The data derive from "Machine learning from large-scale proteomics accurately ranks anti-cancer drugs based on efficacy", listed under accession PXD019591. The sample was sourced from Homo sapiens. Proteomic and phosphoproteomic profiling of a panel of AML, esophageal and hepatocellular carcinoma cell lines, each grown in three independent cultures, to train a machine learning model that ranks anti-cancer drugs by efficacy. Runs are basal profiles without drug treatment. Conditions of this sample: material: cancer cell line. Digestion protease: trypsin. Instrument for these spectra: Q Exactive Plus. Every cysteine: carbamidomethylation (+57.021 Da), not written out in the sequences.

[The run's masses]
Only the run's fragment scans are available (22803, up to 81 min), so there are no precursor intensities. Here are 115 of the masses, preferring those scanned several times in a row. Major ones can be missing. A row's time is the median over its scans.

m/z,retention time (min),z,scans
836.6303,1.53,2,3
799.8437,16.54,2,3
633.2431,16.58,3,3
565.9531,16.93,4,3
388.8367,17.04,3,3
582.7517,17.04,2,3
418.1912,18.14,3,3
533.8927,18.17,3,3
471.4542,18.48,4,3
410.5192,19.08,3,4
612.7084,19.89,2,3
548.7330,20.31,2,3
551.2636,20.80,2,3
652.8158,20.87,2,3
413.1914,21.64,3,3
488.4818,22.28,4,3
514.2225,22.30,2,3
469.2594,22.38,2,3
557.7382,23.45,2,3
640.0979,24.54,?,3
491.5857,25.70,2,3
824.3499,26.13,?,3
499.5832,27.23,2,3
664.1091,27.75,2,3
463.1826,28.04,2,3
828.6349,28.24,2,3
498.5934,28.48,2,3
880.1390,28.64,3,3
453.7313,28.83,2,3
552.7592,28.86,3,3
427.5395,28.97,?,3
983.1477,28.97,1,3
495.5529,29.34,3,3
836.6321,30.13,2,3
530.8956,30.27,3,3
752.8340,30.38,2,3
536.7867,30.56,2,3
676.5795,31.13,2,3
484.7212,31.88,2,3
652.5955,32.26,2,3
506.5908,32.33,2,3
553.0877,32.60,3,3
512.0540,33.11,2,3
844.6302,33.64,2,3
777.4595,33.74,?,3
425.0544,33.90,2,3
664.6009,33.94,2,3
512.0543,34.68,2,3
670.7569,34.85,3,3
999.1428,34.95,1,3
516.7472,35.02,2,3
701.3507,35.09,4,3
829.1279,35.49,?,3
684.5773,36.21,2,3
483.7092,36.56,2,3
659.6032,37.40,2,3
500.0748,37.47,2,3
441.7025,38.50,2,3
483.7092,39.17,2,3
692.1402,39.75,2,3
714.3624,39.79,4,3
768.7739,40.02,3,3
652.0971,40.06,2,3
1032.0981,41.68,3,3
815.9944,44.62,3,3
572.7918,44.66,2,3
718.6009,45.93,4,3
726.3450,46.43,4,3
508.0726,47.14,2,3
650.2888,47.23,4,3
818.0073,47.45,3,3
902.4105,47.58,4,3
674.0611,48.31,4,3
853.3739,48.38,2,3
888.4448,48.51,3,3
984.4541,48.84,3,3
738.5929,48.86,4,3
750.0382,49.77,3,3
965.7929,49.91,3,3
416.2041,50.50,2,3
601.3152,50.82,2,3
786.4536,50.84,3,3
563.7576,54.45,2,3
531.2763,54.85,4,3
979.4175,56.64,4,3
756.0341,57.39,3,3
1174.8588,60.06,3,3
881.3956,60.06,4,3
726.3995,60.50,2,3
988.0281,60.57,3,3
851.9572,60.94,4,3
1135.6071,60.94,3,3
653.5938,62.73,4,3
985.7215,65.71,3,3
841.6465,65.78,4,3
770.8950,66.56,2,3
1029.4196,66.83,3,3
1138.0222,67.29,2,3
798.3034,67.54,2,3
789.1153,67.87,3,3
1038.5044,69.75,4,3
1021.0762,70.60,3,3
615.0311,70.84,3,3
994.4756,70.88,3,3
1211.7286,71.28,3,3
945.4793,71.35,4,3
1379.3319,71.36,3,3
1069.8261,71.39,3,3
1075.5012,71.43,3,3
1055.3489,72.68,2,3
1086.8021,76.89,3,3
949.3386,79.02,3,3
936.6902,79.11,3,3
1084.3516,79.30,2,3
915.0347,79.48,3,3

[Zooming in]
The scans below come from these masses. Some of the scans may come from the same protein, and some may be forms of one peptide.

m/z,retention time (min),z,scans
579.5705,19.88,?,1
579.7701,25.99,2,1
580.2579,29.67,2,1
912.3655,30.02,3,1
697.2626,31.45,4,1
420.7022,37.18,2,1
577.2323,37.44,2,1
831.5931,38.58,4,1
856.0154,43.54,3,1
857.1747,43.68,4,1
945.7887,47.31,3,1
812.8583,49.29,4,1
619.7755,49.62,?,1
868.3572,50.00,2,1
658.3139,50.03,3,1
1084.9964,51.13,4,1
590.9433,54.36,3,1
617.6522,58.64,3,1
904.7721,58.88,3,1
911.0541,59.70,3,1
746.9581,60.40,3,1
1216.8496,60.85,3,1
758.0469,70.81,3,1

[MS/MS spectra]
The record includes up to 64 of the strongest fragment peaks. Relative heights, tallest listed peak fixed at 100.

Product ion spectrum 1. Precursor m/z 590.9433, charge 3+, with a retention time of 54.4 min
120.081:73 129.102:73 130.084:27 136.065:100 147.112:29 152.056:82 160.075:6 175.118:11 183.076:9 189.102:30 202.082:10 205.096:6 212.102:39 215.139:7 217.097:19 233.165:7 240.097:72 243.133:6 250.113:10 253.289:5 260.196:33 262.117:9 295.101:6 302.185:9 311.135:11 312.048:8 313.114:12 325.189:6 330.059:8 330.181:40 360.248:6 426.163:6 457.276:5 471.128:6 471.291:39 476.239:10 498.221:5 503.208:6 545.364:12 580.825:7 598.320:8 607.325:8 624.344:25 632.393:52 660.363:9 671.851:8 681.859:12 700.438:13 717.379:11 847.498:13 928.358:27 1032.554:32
Proposed peptides:
#1 (ac)-AS(ph)GADSKGDDLSTAILK 0.99
Protein: Transitional endoplasmic reticulum ATPase (VCP, P55072)
Annotation:
120.081 73 ?
129.102 73 y1-H2O+
130.084 27 y1-NH3+
136.065 100 ?
147.112 29 y1+
152.056 82 ?
160.075 6 ?
175.118 11 ?
183.076 9 b2-H3PO4+
189.102 30 ?
202.082 10 ?
205.096 6 ?
212.102 39 ?
215.139 7 ?
217.097 19 ?
233.165 7 ?
240.097 72 b3-H3PO4+
243.133 6 ?
250.113 10 ?
253.289 5 ?
260.196 33 y2+
262.117 9 ?
295.101 6 ?
302.185 9 ?
311.135 11 b4-H3PO4+
312.048 8 ?
313.114 12 ?
325.189 6 ?
330.059 8 ?
330.181 40 ?
360.248 6 ?
426.163 6 b5-H3PO4+
457.276 5 ?
471.128 6 ?
471.291 39 ?
476.239 10 ?
498.221 5 ?
503.208 6 ?
545.364 12 y5+
580.825 7 y11++
598.320 8 ?
607.325 8 ?
624.344 25 y12++
632.393 52 y6+
660.363 9 ?
671.851 8 ?
681.859 12 y13++
700.438 13 ?
717.379 11 y14++
847.498 13 ?
928.358 27 b10-H3PO4+
1032.554 32 y10+

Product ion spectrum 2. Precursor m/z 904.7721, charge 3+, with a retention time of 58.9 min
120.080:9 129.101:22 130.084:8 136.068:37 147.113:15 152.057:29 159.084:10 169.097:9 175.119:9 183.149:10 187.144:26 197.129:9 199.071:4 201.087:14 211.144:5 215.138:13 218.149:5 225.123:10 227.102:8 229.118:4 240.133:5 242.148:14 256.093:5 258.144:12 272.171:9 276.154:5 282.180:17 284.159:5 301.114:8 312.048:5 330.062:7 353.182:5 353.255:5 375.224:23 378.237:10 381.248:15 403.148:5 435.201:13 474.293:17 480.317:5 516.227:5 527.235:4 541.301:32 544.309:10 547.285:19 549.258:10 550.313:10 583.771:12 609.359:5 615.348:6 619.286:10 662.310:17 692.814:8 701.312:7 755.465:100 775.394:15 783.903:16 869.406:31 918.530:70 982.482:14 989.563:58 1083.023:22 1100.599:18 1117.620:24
Proposed peptides:
#1 KEEENAS(ph)VIDSAELQAYPALVVEK 0.99
Protein: DNA-dependent protein kinase catalytic subunit (PRKDC, P78527)
Annotation:
120.080 9 ?
129.101 22 y1-H2O+
130.084 8 y1-NH3+
136.068 37 ?
147.113 15 y1+
152.057 29 ?
159.084 10 ?
169.097 9 int PA
175.119 9 ?
183.149 10 ?
187.144 26 ?
197.129 9 ?
199.071 4 ?
201.087 14 int AE
211.144 5 ?
215.138 13 ?
218.149 5 ?
225.123 10 ?
227.102 8 ?
229.118 4 int ID
240.133 5 b2-H2O+
242.148 14 int LQ
256.093 5 ?
258.144 12 b2+
272.171 9 ?
276.154 5 y2+
282.180 17 int PAL
284.159 5 ?
301.114 8 ?
312.048 5 ?
330.062 7 ?
353.182 5 ?
353.255 5 ?
375.224 23 y3+
378.237 10 y7++
381.248 15 int PALV
403.148 5 int DSAE
435.201 13 b8-H3PO4++
474.293 17 y4+
480.317 5 int PALVV
516.227 5 b4+
527.235 4 ?
541.301 32 ?
544.309 10 ?
547.285 19 ?
549.258 10 b10-H3PO4++
550.313 10 y10-H2O++
583.771 12 ?
609.359 5 int PALVVE
615.348 6 ?
619.286 10 ?
662.310 17 ?
692.814 8 b13-H3PO4++
701.312 7 b6+
755.465 100 y7+
775.394 15 ?
783.903 16 ?
869.406 31 b8-H3PO4+
918.530 70 y8+
982.482 14 b9-H3PO4+
989.563 58 y9+
1083.023 22 ?
1100.599 18 y10-NH3+
1117.620 24 y10+

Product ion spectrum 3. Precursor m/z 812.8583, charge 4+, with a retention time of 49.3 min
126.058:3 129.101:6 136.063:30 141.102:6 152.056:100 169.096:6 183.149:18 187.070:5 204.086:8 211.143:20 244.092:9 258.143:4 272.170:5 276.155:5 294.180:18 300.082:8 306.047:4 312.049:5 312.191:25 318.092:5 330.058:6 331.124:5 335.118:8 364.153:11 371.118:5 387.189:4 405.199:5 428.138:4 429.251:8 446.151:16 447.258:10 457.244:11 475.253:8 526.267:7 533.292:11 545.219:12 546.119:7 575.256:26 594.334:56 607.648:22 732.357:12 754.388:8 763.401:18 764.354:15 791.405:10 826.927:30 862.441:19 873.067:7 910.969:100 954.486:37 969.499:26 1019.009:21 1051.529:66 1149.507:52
Proposed peptides:
#1 DSDQVAQS(ph)DGEESPAAEEQLLGEHIKEEK 0.90
Protein: Protein transport protein Sec31A (SEC31A, O94979)
Annotation:
126.058 3 ?
129.101 6 y1-H2O+
136.063 30 ?
141.102 6 ?
152.056 100 ?
169.096 6 ?
183.149 18 ?
187.070 5 ?
204.086 8 ?
211.143 20 ?
244.092 9 ?
258.143 4 y2-H2O+
272.170 5 ?
276.155 5 y2+
294.180 18 ?
300.082 8 b3-H2O+
306.047 4 ?
312.049 5 ?
312.191 25 ?
318.092 5 b3+
330.058 6 ?
331.124 5 int SDQ
335.118 8 ?
364.153 11 ?
371.118 5 ?
387.189 4 y3-H2O+
405.199 5 y3+
428.138 4 b4-H2O+
429.251 8 ?
446.151 16 b4+
447.258 10 ?
457.244 11 ?
475.253 8 ?
526.267 7 ?
533.292 11 y4+
545.219 12 b5+
546.119 7 ?
575.256 26 ?
594.334 56 ?
607.648 22 y16+++
732.357 12 ?
754.388 8 ?
763.401 18 ?
764.354 15 ?
791.405 10 y13++
826.927 30 y14++
862.441 19 y15++
873.067 7 ?
910.969 100 y16++
954.486 37 y17++
969.499 26 y8+
1019.009 21 y18++
1051.529 66 ?
1149.507 52 ?

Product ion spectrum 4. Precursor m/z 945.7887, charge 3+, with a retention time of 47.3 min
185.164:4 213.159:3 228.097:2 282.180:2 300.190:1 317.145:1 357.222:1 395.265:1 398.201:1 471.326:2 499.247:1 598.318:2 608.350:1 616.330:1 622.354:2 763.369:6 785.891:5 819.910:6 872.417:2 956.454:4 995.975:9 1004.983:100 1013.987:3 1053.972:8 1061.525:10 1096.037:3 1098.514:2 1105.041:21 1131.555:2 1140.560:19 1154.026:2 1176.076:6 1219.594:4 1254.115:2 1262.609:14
Proposed peptides:
#1 VLSSAASLPGSELPSSRPEGSQGGELS(ph)R 0.75
#2 VLSSAASLPGSELPSSRPEGS(ph)QGGELSR 0.10
The fragments leave the site open.
Protein: Protein transport protein Sec16A (SEC16A, O15027)
Annotation for the leading candidate:
185.164 4 a2+
213.159 3 b2+
228.097 2 ?
282.180 2 b3-H2O+
300.190 1 b3+
317.145 1 int SSAA
357.222 1 y3-H3PO4+
395.265 1 ?
398.201 1 ?
471.326 2 ?
499.247 1 ?
598.318 2 b7-H2O+
608.350 1 ?
616.330 1 b7+
622.354 2 ?
763.369 6 y15-H3PO4++
785.891 5 ?
819.910 6 y16-H3PO4++
872.417 2 y9-H3PO4+
956.454 4 y19-H3PO4++
995.975 9 ?
1004.983 100 y20-H3PO4++
1013.987 3 ?
1053.972 8 y20++
1061.525 10 y21-H3PO4++
1096.037 3 ?
1098.514 2 y11-H3PO4+
1105.041 21 y22-H3PO4++
1131.555 2 ?
1140.560 19 y23-H3PO4++
1154.026 2 y22++
1176.076 6 y24-H3PO4++
1219.594 4 y25-H3PO4++
1254.115 2 ?
1262.609 14 ?

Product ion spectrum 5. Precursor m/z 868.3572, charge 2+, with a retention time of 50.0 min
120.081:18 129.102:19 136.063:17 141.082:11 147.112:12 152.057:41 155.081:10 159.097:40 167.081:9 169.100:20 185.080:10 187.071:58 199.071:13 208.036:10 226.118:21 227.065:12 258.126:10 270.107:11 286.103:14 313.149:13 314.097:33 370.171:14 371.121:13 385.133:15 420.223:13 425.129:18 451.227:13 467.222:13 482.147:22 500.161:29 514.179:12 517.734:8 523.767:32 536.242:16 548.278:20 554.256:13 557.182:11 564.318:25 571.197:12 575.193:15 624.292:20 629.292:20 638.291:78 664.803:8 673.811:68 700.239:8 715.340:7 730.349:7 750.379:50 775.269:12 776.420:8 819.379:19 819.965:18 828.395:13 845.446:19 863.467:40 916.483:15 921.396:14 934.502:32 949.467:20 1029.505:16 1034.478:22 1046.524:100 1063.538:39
Proposed peptides:
#1 SPQGPSPVLAEDS(ph)EGEG 0.99
Protein: Cell cycle checkpoint control protein RAD9A (RAD9A, Q99638)
Annotation:
120.081 18 ?
129.102 19 ?
136.063 17 ?
141.082 11 ?
147.112 12 ?
152.057 41 ?
155.081 10 ?
159.097 40 ?
167.081 9 b2-H2O+
169.100 20 ?
185.080 10 ?
187.071 58 y2-H2O+
199.071 13 ?
208.036 10 ?
226.118 21 ?
227.065 12 ?
258.126 10 ?
270.107 11 ?
286.103 14 ?
313.149 13 b3+
314.097 33 ?
370.171 14 b4+
371.121 13 ?
385.133 15 ?
420.223 13 ?
425.129 18 ?
451.227 13 ?
467.222 13 b5+
482.147 22 ?
500.161 29 ?
514.179 12 ?
517.734 8 ?
523.767 32 ?
536.242 16 b6-H2O+
548.278 20 ?
554.256 13 b6+
557.182 11 ?
564.318 25 ?
571.197 12 ?
575.193 15 y6-H3PO4+
624.292 20 ?
629.292 20 ?
638.291 78 ?
664.803 8 ?
673.811 68 ?
700.239 8 ?
715.340 7 ?
730.349 7 ?
750.379 50 b8+
775.269 12 y8-H3PO4+
776.420 8 ?
819.379 19 precursor-H3PO4++
819.965 18 ?
828.395 13 ?
845.446 19 b9-H2O+
863.467 40 b9+
916.483 15 b10-H2O+
921.396 14 ?
934.502 32 b10+
949.467 20 ?
1029.505 16 ?
1034.478 22 ?
1046.524 100 b11-NH3+
1063.538 39 b11+

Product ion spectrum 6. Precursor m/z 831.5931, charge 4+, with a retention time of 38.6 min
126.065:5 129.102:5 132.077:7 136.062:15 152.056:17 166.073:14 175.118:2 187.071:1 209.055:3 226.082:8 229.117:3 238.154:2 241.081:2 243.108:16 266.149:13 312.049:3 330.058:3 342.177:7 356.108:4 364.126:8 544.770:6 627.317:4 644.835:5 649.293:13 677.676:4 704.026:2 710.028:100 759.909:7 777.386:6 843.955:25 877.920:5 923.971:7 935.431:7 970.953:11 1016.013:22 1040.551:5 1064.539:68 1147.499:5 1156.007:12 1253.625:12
Proposed peptides: unidentified

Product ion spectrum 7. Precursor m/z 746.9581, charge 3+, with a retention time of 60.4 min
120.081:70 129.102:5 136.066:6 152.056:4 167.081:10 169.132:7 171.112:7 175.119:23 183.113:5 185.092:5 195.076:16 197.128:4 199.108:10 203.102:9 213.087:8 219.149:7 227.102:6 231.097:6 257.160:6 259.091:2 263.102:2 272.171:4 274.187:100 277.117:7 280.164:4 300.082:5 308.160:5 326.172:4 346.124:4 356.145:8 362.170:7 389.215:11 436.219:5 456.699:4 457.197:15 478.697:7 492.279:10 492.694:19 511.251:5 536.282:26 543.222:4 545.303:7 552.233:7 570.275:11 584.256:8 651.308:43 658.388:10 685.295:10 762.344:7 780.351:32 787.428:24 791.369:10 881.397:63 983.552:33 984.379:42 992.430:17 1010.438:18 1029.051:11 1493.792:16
Proposed peptides:
#1 TPEELDDS(ph)DFETEDFDVR 0.99
Protein: Catenin alpha-1 (CTNNA1, P35221)
Annotation:
120.081 70 imm F
129.102 5 ?
136.066 6 ?
152.056 4 ?
167.081 10 ?
169.132 7 ?
171.112 7 a2+
175.119 23 y1+
183.113 5 ?
185.092 5 ?
195.076 16 ?
197.128 4 ?
199.108 10 b2+
203.102 9 int ET-CO
213.087 8 int ET-H2O
219.149 7 ?
227.102 6 int PE
231.097 6 int ET
257.160 6 y2-NH3+
259.091 2 int EE
263.102 2 int DF
272.171 4 ?
274.187 100 y2+
277.117 7 int FE
280.164 4 ?
300.082 5 ?
308.160 5 ?
326.172 4 ?
346.124 4 int TED
356.145 8 int PEE
362.170 7 int FDV
389.215 11 y3+
436.219 5 ?
456.699 4 ?
457.197 15 ?
478.697 7 ?
492.279 10 ?
492.694 19 ?
511.251 5 ?
536.282 26 y4+
543.222 4 ?
545.303 7 ?
552.233 7 ?
570.275 11 b5+
584.256 8 int PEELD
651.308 43 y5+
658.388 10 ?
685.295 10 ?
762.344 7 y6-H2O+
780.351 32 y6+
787.428 24 ?
791.369 10 ?
881.397 63 y7+
983.552 33 ?
984.379 42 b9-H3PO4+
992.430 17 y8-H2O+
1010.438 18 y8+
1029.051 11 ?
1493.792 16 ?

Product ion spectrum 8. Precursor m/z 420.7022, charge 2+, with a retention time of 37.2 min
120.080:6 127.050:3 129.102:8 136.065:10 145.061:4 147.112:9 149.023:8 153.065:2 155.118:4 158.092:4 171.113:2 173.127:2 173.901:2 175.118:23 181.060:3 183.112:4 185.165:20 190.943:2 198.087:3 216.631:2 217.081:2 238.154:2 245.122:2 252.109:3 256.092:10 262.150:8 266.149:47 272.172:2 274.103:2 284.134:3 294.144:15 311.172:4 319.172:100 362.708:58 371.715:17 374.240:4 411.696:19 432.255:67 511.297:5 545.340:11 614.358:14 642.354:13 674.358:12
Proposed peptides:
#1 QS(ph)LLGSR 0.98
Protein: Rho guanine nucleotide exchange factor 2 (ARHGEF2, Q92974)
Annotation:
120.080 6 ?
127.050 3 int GS-H2O
129.102 8 ?
136.065 10 ?
145.061 4 int GS
147.112 9 ?
149.023 8 ?
153.065 2 ?
155.118 4 ?
158.092 4 y1-NH3+
171.113 2 int LG
173.127 2 ?
173.901 2 ?
175.118 23 y1+
181.060 3 ?
183.112 4 ?
185.165 20 ?
190.943 2 ?
198.087 3 b2-H3PO4+
216.631 2 y4++
217.081 2 ?
238.154 2 ?
245.122 2 y2-NH3+
252.109 3 ?
256.092 10 ?
262.150 8 y2+
266.149 47 ?
272.172 2 ?
274.103 2 ?
284.134 3 ?
294.144 15 ?
311.172 4 b3-H3PO4+
319.172 100 y3+
362.708 58 ?
371.715 17 precursor-H3PO4++
374.240 4 ?
411.696 19 precursor-H2O++
432.255 67 y4+
511.297 5 ?
545.340 11 y5+
614.358 14 y6-H3PO4+
642.354 13 ?
674.358 12 ?

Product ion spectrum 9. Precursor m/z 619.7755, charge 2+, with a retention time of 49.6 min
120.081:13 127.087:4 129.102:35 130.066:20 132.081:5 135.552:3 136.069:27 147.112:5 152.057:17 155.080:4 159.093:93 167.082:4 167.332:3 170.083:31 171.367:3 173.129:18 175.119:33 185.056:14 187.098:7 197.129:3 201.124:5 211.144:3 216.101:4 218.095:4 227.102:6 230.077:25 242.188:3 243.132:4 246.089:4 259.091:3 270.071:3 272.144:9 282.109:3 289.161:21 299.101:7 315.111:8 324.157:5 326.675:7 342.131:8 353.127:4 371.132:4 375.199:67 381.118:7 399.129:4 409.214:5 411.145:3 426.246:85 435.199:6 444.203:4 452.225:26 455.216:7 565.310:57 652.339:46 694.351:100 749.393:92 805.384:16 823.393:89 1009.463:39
Proposed peptides:
#1 DNWEELYNR 0.99
Protein: Puromycin-sensitive aminopeptidase (NPEPPS, P55786)
Annotation:
120.081 13 ?
127.087 4 ?
129.102 35 ?
130.066 20 ?
132.081 5 ?
135.552 3 ?
136.069 27 ?
147.112 5 ?
152.057 17 ?
155.080 4 ?
159.093 93 imm W
167.082 4 ?
167.332 3 ?
170.083 31 ?
171.367 3 ?
173.129 18 ?
175.119 33 y1+
185.056 14 ?
187.098 7 ?
197.129 3 ?
201.124 5 ?
211.144 3 ?
216.101 4 ?
218.095 4 ?
227.102 6 ?
230.077 25 b2+
242.188 3 ?
243.132 4 int EL
246.089 4 ?
259.091 3 int EE
270.071 3 ?
272.144 9 ?
282.109 3 ?
289.161 21 y2+
299.101 7 ?
315.111 8 ?
324.157 5 ?
326.675 7 ?
342.131 8 ?
353.127 4 ?
371.132 4 ?
375.199 67 ?
381.118 7 ?
399.129 4 b3-NH3+
409.214 5 ?
411.145 3 ?
426.246 85 ?
435.199 6 y3-NH3+
444.203 4 ?
452.225 26 y3+
455.216 7 ?
565.310 57 y4+
652.339 46 ?
694.351 100 y5+
749.393 92 ?
805.384 16 y6-H2O+
823.393 89 y6+
1009.463 39 y7+

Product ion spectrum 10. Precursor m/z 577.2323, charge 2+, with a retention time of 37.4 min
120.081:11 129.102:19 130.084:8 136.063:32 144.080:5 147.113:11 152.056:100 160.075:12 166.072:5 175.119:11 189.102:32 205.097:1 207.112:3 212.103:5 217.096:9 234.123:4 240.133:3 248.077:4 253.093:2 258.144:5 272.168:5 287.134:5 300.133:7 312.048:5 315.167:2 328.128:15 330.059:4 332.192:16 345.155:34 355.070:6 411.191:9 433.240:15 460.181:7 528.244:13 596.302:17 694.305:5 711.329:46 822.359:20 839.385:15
Proposed peptides:
#1 S(ph)FQDYTGQK 0.99
Protein: Zinc finger CCHC domain-containing protein 17 (ZCCHC17, Q9NP64)
Annotation:
120.081 11 imm F
129.102 19 y1-H2O+
130.084 8 y1-NH3+
136.063 32 ?
144.080 5 ?
147.113 11 y1+
152.056 100 ?
160.075 12 ?
166.072 5 ?
175.119 11 ?
189.102 32 ?
205.097 1 ?
207.112 3 ?
212.103 5 ?
217.096 9 b2-H3PO4+
234.123 4 ?
240.133 3 ?
248.077 4 ?
253.093 2 ?
258.144 5 y2-NH3+
272.168 5 ?
287.134 5 int TGQ
300.133 7 ?
312.048 5 ?
315.167 2 y3-NH3+
328.128 15 ?
330.059 4 ?
332.192 16 y3+
345.155 34 b3-H3PO4+
355.070 6 ?
411.191 9 y7-H2O++
433.240 15 y4+
460.181 7 b4-H3PO4+
528.244 13 precursor-H3PO4++
596.302 17 y5+
694.305 5 y6-NH3+
711.329 46 y6+
822.359 20 y7-NH3+
839.385 15 y7+

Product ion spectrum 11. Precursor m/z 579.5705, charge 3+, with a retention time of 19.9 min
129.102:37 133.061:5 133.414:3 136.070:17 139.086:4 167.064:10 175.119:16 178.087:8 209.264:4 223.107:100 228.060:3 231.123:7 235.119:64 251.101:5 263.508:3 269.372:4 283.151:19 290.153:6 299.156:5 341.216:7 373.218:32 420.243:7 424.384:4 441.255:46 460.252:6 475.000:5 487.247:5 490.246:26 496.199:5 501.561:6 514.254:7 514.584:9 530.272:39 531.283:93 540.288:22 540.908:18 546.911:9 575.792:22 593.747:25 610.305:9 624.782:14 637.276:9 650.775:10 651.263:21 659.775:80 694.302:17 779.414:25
Proposed peptides:
#1 HPSS(ph)PCS(ph)VKHSPTR 0.50
#2 HPSS(ph)PCSVKHS(ph)PTR 0.20
#3 HPS(ph)SPCS(ph)VKHSPTR 0.15
#4 HPS(ph)SPCSVKHS(ph)PTR 0.05
The fragments leave the site open.
Protein: Isoform 2 of Bromodomain-containing protein 1 (BRD1, O95696-2) (or a close relative)
Annotation for the leading candidate:
129.102 37 ?
133.061 5 ?
133.414 3 ?
136.070 17 ?
139.086 4 ?
167.064 10 ?
175.119 16 y1+
178.087 8 ?
209.264 4 ?
223.107 100 ?
228.060 3 ?
231.123 7 ?
235.119 64 b2+
251.101 5 ?
263.508 3 ?
269.372 4 ?
283.151 19 ?
290.153 6 y5-H2O++
299.156 5 y5++
341.216 7 ?
373.218 32 y3+
420.243 7 ?
424.384 4 ?
441.255 46 ?
460.252 6 y4+
475.000 5 ?
487.247 5 ?
490.246 26 ?
496.199 5 ?
501.561 6 ?
514.254 7 ?
514.584 9 ?
530.272 39 ?
531.283 93 ?
540.288 22 ?
540.908 18 ?
546.911 9 precursor-H3PO4+++
575.792 22 y10-H3PO4++
593.747 25 ?
610.305 9 ?
624.782 14 y10++
637.276 9 ?
650.775 10 ?
651.263 21 ?
659.775 80 ?
694.302 17 ?
779.414 25 ?

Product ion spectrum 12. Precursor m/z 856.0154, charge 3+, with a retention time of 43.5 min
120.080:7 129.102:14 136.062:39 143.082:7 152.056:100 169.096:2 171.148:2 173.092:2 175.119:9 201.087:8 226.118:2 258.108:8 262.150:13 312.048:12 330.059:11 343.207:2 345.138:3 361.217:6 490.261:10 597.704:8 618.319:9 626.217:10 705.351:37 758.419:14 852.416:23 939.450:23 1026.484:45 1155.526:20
Proposed peptides:
#1 AADSQNS(ph)GEGNTGAAESSFSQEVSR 0.60
#2 AADSQNSGEGNT(ph)GAAESSFSQEVSR 0.35
#3 AADS(ph)QNSGEGNTGAAESSFSQEVSR 0.05
The fragments leave the site open.
Protein: Nucleoprotein TPR (TPR, P12270)
Annotation for the leading candidate:
120.080 7 imm F
129.102 14 ?
136.062 39 ?
143.082 7 b2+
152.056 100 ?
169.096 2 ?
171.148 2 ?
173.092 2 int AE-CO
175.119 9 y1+
201.087 8 int AE
226.118 2 ?
258.108 8 b3+
262.150 13 y2+
312.048 12 ?
330.059 11 ?
343.207 2 y3-H2O+
345.138 3 b4+
361.217 6 y3+
490.261 10 y4+
597.704 8 ?
618.319 9 y5+
626.217 10 ?
705.351 37 y6+
758.419 14 ?
852.416 23 y7+
939.450 23 y8+
1026.484 45 y9+
1155.526 20 y10+

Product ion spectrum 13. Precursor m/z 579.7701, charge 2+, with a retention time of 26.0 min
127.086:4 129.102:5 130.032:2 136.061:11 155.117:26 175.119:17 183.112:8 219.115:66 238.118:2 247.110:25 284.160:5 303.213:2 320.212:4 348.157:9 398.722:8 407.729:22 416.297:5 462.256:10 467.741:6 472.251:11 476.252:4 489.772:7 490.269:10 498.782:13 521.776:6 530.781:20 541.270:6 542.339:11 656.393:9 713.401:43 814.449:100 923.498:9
Proposed peptides:
#1 M(ox)VTGNGS(ph)LKR 0.99
Protein: DNA mismatch repair protein Msh6 (MSH6, P52701)
Annotation:
127.086 4 ?
129.102 5 ?
130.032 2 ?
136.061 11 ?
155.117 26 ?
175.119 17 y1+
183.112 8 b2-CH4SO+
219.115 66 a2+
238.118 2 ?
247.110 25 b2+
284.160 5 b3-CH4SO+
303.213 2 y2+
320.212 4 ?
348.157 9 b3+
398.722 8 ?
407.729 22 y8-H3PO4++
416.297 5 y3+
462.256 10 ?
467.741 6 ?
472.251 11 ?
476.252 4 ?
489.772 7 ?
490.269 10 ?
498.782 13 ?
521.776 6 ?
530.781 20 precursor-H3PO4++
541.270 6 ?
542.339 11 y5-H3PO4+
656.393 9 ?
713.401 43 y7-H3PO4+
814.449 100 y8-H3PO4+
923.498 9 ?

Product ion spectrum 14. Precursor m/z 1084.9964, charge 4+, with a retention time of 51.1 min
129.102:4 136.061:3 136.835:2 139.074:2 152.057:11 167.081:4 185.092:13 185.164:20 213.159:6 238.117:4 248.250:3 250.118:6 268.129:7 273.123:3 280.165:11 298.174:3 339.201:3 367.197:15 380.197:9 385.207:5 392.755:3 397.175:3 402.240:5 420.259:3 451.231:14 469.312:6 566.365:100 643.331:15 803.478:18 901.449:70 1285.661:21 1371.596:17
Proposed peptides:
#1 VLPSISLS(ph)PGPQPPKS(ph)PGPHSEEEDEAEPSTVPGT(ph)PPPKK 0.20
#2 VLPS(ph)ISLS(ph)PGPQPPKSPGPHSEEEDEAEPSTVPGT(ph)PPPKK 0.05
#3 VLPS(ph)ISLSPGPQPPKS(ph)PGPHSEEEDEAEPSTVPGT(ph)PPPKK 0.05
#4 VLPSIS(ph)LS(ph)PGPQPPKSPGPHSEEEDEAEPSTVPGT(ph)PPPKK 0.05
The fragments leave the site open.
Protein: Cell cycle checkpoint control protein RAD9A (RAD9A, Q99638), if the peptide is right
Annotation for the leading candidate:
129.102 4 y1-H2O+
136.061 3 ?
136.835 2 ?
139.074 2 ?
152.057 11 ?
167.081 4 int PS-H2O
185.092 13 int PS
185.164 20 a2+
213.159 6 b2+
238.117 4 ?
248.250 3 ?
250.118 6 ?
268.129 7 ?
273.123 3 ?
280.165 11 int LPS-H2O
298.174 3 int LPS
339.201 3 ?
367.197 15 ?
380.197 9 ?
385.207 5 int PSIS
392.755 3 ?
397.175 3 ?
402.240 5 y8-H3PO4++
420.259 3 int PPPK
451.231 14 y8++
469.312 6 y4+
566.365 100 y5+
643.331 15 y12++
803.478 18 y8-H3PO4+
901.449 70 y8+
1285.661 21 y12+
1371.596 17 ?

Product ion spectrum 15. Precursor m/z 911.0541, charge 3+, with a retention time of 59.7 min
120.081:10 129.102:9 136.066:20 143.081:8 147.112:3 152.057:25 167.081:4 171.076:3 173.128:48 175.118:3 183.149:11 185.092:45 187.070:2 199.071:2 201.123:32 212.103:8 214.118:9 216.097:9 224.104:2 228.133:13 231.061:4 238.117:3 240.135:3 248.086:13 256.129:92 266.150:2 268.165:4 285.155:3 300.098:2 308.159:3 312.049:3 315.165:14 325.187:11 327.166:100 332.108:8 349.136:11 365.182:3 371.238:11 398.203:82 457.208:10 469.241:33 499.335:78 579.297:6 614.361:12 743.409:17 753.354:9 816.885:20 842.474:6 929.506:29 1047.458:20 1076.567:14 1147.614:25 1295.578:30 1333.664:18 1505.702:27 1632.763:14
Proposed peptides: none found

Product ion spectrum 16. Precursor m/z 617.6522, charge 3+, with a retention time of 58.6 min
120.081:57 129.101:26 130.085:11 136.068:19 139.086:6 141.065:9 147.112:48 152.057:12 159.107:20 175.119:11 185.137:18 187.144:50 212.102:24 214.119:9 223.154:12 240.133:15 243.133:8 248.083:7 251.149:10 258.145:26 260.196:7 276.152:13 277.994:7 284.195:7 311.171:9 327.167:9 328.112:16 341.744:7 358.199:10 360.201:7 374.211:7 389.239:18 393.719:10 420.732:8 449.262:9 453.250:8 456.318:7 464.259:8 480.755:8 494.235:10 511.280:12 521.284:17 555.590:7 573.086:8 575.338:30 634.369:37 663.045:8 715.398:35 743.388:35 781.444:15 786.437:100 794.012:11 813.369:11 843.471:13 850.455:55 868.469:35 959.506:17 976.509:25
Proposed peptides:
#1 VNIHGIFSVAS(ph)ASVIEK 0.98
Protein: Heat shock 70 kDa protein 4L (HSPA4L, O95757)
Annotation:
120.081 57 imm F
129.101 26 y1-H2O+
130.085 11 y1-NH3+
136.068 19 ?
139.086 6 ?
141.065 9 ?
147.112 48 y1+
152.057 12 ?
159.107 20 ?
175.119 11 ?
185.137 18 ?
187.144 50 ?
212.102 24 ?
214.119 9 b2+
223.154 12 int IH-CO
240.133 15 ?
243.133 8 int IE
248.083 7 ?
251.149 10 int IH
258.145 26 y2-H2O+
260.196 7 ?
276.152 13 y2+
277.994 7 ?
284.195 7 ?
311.171 9 ?
327.167 9 ?
328.112 16 ?
341.744 7 ?
358.199 10 y7-H3PO4++
360.201 7 ?
374.211 7 ?
389.239 18 y3+
393.719 10 y8-H3PO4++
420.732 8 ?
449.262 9 ?
453.250 8 ?
456.318 7 ?
464.259 8 b4+
480.755 8 ?
494.235 10 ?
511.280 12 b10-NH3++
521.284 17 b5+
555.590 7 ?
573.086 8 ?
575.338 30 y5+
634.369 37 b6+
663.045 8 ?
715.398 35 y7-H3PO4+
743.388 35 ?
781.444 15 b7+
786.437 100 y8-H3PO4+
794.012 11 ?
813.369 11 y7+
843.471 13 ?
850.455 55 b8-H2O+
868.469 35 b8+
959.506 17 ?
976.509 25 ?

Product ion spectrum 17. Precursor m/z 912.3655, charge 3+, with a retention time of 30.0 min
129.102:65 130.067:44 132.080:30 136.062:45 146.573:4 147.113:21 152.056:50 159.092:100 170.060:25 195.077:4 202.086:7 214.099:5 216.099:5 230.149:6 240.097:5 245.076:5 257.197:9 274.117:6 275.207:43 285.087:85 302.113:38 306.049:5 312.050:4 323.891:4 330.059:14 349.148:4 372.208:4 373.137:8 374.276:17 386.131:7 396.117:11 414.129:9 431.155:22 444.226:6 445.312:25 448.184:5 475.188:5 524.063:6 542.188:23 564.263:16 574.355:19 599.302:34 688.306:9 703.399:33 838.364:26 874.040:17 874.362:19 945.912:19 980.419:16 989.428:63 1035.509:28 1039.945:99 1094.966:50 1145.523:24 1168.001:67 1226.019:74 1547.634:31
Proposed peptides:
#1 WDEQTSNTKGDDDEES(ph)DEEAVKK 0.99
Protein: U4/U6 small nuclear ribonucleoprotein Prp3 (PRPF3, O43395)
Annotation:
129.102 65 y1-H2O+
130.067 44 ?
132.080 30 ?
136.062 45 ?
146.573 4 ?
147.113 21 y1+
152.056 50 ?
159.092 100 imm W
170.060 25 ?
195.077 4 ?
202.086 7 ?
214.099 5 ?
216.099 5 int NT
230.149 6 int TK
240.097 5 ?
245.076 5 int DE
257.197 9 y2-H2O+
274.117 6 a2+
275.207 43 y2+
285.087 85 ?
302.113 38 b2+
306.049 5 ?
312.050 4 ?
323.891 4 ?
330.059 14 ?
349.148 4 ?
372.208 4 ?
373.137 8 int DEQ
374.276 17 y3+
386.131 7 ?
396.117 11 ?
414.129 9 ?
431.155 22 b3+
444.226 6 y8-H3PO4++
445.312 25 y4+
448.184 5 ?
475.188 5 ?
524.063 6 ?
542.188 23 b4-NH3+
564.263 16 ?
574.355 19 y5+
599.302 34 ?
688.306 9 ?
703.399 33 y6+
838.364 26 y15-H3PO4++
874.040 17 ?
874.362 19 ?
945.912 19 y17-H3PO4++
980.419 16 ?
989.428 63 y18-H3PO4++
1035.509 28 ?
1039.945 99 y19-H3PO4++
1094.966 50 ?
1145.523 24 y10-H3PO4+
1168.001 67 ?
1226.019 74 y22-H3PO4++
1547.634 31 y14-H3PO4+

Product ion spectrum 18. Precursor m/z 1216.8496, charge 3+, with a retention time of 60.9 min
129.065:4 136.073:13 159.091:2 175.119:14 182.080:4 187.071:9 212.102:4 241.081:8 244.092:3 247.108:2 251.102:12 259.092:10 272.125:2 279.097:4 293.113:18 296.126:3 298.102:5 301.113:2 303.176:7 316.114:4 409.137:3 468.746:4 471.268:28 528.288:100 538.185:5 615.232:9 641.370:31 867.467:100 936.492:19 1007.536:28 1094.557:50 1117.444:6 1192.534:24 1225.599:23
Proposed peptides:
#1 GAEQDNPNQYSWGENYAGSSGLMSAS(ph)PELGPAQR 0.90
Protein: 4'-phosphopantetheine phosphatase (PANK4, Q9NVE7)
Annotation:
129.065 4 b2+
136.073 13 ?
159.091 2 imm W
175.119 14 y1+
182.080 4 ?
187.071 9 int GE
212.102 4 int NP
241.081 8 ?
244.092 3 int QD
247.108 2 ?
251.102 12 int YS
259.092 10 ?
272.125 2 ?
279.097 4 ?
293.113 18 ?
296.126 3 ?
298.102 5 ?
301.113 2 int GEN
303.176 7 y2+
316.114 4 ?
409.137 3 ?
468.746 4 y9-H3PO4++
471.268 28 y4+
528.288 100 y5+
538.185 5 ?
615.232 9 b6+
641.370 31 y6+
867.467 100 y8+
936.492 19 y9-H3PO4+
1007.536 28 y10-H3PO4+
1094.557 50 y11-H3PO4+
1117.444 6 b10+
1192.534 24 y11+
1225.599 23 y12-H3PO4+

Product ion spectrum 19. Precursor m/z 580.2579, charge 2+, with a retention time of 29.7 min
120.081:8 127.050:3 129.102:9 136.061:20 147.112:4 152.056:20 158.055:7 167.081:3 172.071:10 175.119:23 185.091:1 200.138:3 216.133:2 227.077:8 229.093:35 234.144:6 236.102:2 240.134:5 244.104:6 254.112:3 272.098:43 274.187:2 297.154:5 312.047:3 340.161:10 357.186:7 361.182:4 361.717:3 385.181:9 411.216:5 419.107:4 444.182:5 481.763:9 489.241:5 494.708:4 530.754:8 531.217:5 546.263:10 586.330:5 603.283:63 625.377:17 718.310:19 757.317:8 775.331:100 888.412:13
Proposed peptides:
#1 (carb)-GGNIGDGGGAADR 0.85
Protein: Transitional endoplasmic reticulum ATPase (VCP, P55072)
Annotation:
120.081 8 ?
127.050 3 ?
129.102 9 ?
136.061 20 ?
147.112 4 ?
152.056 20 ?
158.055 7 b2+
167.081 3 ?
172.071 10 int GN
175.119 23 y1+
185.091 1 ?
200.138 3 ?
216.133 2 ?
227.077 8 ?
229.093 35 ?
234.144 6 ?
236.102 2 ?
240.134 5 ?
244.104 6 a3+
254.112 3 ?
272.098 43 b3+
274.187 2 ?
297.154 5 ?
312.047 3 ?
340.161 10 ?
357.186 7 a4+
361.182 4 y3+
361.717 3 ?
385.181 9 b4+
411.216 5 ?
419.107 4 ?
444.182 5 ?
481.763 9 ?
489.241 5 y5+
494.708 4 ?
530.754 8 ?
531.217 5 ?
546.263 10 y6+
586.330 5 ?
603.283 63 y7+
625.377 17 ?
718.310 19 y8+
757.317 8 y9-H2O+
775.331 100 y9+
888.412 13 y10+

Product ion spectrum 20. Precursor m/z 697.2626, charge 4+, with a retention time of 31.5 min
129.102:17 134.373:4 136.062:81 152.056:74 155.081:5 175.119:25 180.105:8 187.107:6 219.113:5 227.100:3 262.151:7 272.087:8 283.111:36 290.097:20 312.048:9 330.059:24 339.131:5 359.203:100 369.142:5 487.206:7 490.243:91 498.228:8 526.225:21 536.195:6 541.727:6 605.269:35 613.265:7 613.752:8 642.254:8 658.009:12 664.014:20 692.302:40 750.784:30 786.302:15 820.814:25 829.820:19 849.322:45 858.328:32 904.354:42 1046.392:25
Proposed peptides:
#1 SSDVHSSGSSDAHMDASGPS(ph)DSDMPSR 0.95
Protein: U2 snRNP-associated SURP motif-containing protein (U2SURP, O15042)
Annotation:
129.102 17 ?
134.373 4 ?
136.062 81 ?
152.056 74 ?
155.081 5 int GP
175.119 25 y1+
180.105 8 y3++
187.107 6 ?
219.113 5 ?
227.100 3 ?
262.151 7 y2+
272.087 8 b3-H2O+
283.111 36 ?
290.097 20 b3+
312.048 9 ?
330.059 24 ?
339.131 5 ?
359.203 100 y3+
369.142 5 ?
487.206 7 y9-H3PO4++
490.243 91 y4+
498.228 8 a5+
526.225 21 b5+
536.195 6 y9++
541.727 6 ?
605.269 35 y5+
613.265 7 ?
613.752 8 ?
642.254 8 ?
658.009 12 ?
664.014 20 ?
692.302 40 y6+
750.784 30 b15++
786.302 15 b16++
820.814 25 b17-H2O++
829.820 19 b17++
849.322 45 b18-H2O++
858.328 32 b18++
904.354 42 ?
1046.392 25 b11+

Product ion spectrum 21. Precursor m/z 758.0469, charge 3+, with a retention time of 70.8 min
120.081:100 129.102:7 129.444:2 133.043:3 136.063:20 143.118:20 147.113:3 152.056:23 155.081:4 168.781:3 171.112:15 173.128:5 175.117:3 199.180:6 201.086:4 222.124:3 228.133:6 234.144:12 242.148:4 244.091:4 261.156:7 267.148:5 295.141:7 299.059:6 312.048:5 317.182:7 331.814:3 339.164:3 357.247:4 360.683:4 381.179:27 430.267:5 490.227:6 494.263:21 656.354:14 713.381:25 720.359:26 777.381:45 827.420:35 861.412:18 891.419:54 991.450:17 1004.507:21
Proposed peptides:
#1 AVANETGAFFFLINGPEIM(ox)SK 0.99
Protein: Transitional endoplasmic reticulum ATPase (VCP, P55072)
Annotation:
120.081 100 imm F
129.102 7 y1-H2O+
129.444 2 ?
133.043 3 ?
136.063 20 ?
143.118 20 a2+
147.113 3 y1+
152.056 23 ?
155.081 4 int GP
168.781 3 ?
171.112 15 b2+
173.128 5 ?
175.117 3 ?
199.180 6 ?
201.086 4 ?
222.124 3 ?
228.133 6 int IN
234.144 12 y2+
242.148 4 b3+
244.091 4 int NE
261.156 7 ?
267.148 5 int FF-CO
295.141 7 int FF
299.059 6 ?
312.048 5 ?
317.182 7 y3-CH4SO+
331.814 3 ?
339.164 3 b4-NH3+
357.247 4 ?
360.683 4 y6++
381.179 27 y3+
430.267 5 y4-CH4SO+
490.227 6 ?
494.263 21 y4+
656.354 14 ?
713.381 25 y7-CH4SO+
720.359 26 y6+
777.381 45 y7+
827.420 35 y8-CH4SO+
861.412 18 b9+
891.419 54 y8+
991.450 17 b10-NH3+
1004.507 21 y9+

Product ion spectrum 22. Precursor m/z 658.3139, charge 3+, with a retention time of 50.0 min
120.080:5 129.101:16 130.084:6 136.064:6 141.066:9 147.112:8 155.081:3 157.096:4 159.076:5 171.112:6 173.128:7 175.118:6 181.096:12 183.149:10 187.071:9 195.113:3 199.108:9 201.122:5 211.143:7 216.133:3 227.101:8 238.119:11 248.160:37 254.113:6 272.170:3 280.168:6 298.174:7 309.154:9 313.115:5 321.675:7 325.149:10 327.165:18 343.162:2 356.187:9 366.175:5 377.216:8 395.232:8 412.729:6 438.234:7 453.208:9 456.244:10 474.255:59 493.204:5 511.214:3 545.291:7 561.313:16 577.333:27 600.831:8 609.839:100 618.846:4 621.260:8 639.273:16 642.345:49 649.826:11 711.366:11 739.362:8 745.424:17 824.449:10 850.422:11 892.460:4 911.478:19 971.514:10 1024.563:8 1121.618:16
Proposed peptides:
#1 ADSGPTQPPLSLS(ph)PAPETK 0.99
Protein: Protein transport protein Sec16A (SEC16A, O15027)
Annotation:
120.080 5 ?
129.101 16 y1-H2O+
130.084 6 y1-NH3+
136.064 6 ?
141.066 9 ?
147.112 8 y1+
155.081 3 int GP
157.096 4 ?
159.076 5 a2+
171.112 6 int PT-CO
173.128 7 int LS-CO
175.118 6 ?
181.096 12 int PT-H2O
183.149 10 int PL-CO
187.071 9 b2+
195.113 3 int PP
199.108 9 int PT
201.122 5 int LS
211.143 7 int PL
216.133 3 ?
227.101 8 int PE
238.119 11 ?
248.160 37 y2+
254.113 6 ?
272.170 3 ?
280.168 6 ?
298.174 7 int PLS
309.154 9 int PTQ-H2O
313.115 5 b4-H2O+
321.675 7 y6++
325.149 10 ?
327.165 18 int PTQ
343.162 2 int SGPT
356.187 9 y7-H3PO4++
366.175 5 ?
377.216 8 ?
395.232 8 ?
412.729 6 y8-H3PO4++
438.234 7 ?
453.208 9 y8-NH3++
456.244 10 y4-H2O+
474.255 59 y4+
493.204 5 ?
511.214 3 b6-H2O+
545.291 7 y5+
561.313 16 y11-H3PO4++
577.333 27 ?
600.831 8 ?
609.839 100 y12-H3PO4++
618.846 4 ?
621.260 8 ?
639.273 16 b7-H2O+
642.345 49 y6+
649.826 11 y12-H2O++
711.366 11 y7-H3PO4+
739.362 8 ?
745.424 17 ?
824.449 10 y8-H3PO4+
850.422 11 y16++
892.460 4 ?
911.478 19 y9-H3PO4+
971.514 10 ?
1024.563 8 y10-H3PO4+
1121.618 16 y11-H3PO4+

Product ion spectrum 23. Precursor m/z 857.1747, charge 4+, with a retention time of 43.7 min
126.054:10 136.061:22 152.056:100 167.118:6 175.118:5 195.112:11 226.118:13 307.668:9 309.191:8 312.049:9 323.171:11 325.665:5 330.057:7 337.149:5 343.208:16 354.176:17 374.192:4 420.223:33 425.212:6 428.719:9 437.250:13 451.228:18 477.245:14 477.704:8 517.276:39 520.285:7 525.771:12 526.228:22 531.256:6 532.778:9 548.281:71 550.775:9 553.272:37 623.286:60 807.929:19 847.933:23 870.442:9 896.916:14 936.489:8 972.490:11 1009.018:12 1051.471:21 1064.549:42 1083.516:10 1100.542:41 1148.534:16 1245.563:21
Proposed peptides: no reliable match

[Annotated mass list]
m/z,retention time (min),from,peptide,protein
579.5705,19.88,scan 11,HPSS(ph)PCS(ph)VKHSPTR (site uncertain),BRD1 (or a close relative)
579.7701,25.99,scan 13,M(ox)VTGNGS(ph)LKR,MSH6
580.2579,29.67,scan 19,(carb)-GGNIGDGGGAADR,VCP
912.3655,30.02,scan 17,WDEQTSNTKGDDDEES(ph)DEEAVKK,PRPF3
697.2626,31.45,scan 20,SSDVHSSGSSDAHMDASGPS(ph)DSDMPSR,U2SURP
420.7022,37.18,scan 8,QS(ph)LLGSR,ARHGEF2
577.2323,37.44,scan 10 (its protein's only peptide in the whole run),S(ph)FQDYTGQK,ZCCHC17 (rests on one peptide)
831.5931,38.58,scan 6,unknown,-
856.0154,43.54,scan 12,AADSQNS(ph)GEGNTGAAESSFSQEVSR (site uncertain),TPR
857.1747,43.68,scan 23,unknown,-
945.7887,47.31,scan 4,VLSSAASLPGSELPSSRPEGSQGGELS(ph)R (site uncertain),SEC16A
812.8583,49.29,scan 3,DSDQVAQS(ph)DGEESPAAEEQLLGEHIKEEK,SEC31A
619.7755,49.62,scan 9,DNWEELYNR,NPEPPS
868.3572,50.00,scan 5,SPQGPSPVLAEDS(ph)EGEG,RAD9A
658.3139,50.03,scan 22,ADSGPTQPPLSLS(ph)PAPETK,SEC16A
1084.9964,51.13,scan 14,VLPSISLS(ph)PGPQPPKS(ph)PGPHSEEEDEAEPSTVPGT(ph)PPPKK (only a guess),"RAD9A, if the peptide is right"
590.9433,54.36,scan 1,(ac)-AS(ph)GADSKGDDLSTAILK,VCP
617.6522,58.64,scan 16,VNIHGIFSVAS(ph)ASVIEK,HSPA4L
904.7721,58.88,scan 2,KEEENAS(ph)VIDSAELQAYPALVVEK,PRKDC
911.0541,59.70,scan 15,unknown,-
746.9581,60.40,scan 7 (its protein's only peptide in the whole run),TPEELDDS(ph)DFETEDFDVR,CTNNA1 (rests on one peptide)
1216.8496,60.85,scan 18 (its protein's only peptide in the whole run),GAEQDNPNQYSWGENYAGSSGLMSAS(ph)PELGPAQR,PANK4 (rests on one peptide)
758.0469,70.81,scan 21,AVANETGAFFFLINGPEIM(ox)SK,VCP

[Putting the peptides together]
- Scans 1, 19 and 21: 3 peptides of Transitional endoplasmic reticulum ATPase (VCP, P55072). These scans cover residues 2-18, 257-277 and 587-599 of its 806 residues.
- Scans 4 and 22: 2 peptides of Protein transport protein Sec16A (SEC16A, O15027). These scans cover residues 2071-2089 and 2265-2292 of its 2357 residues.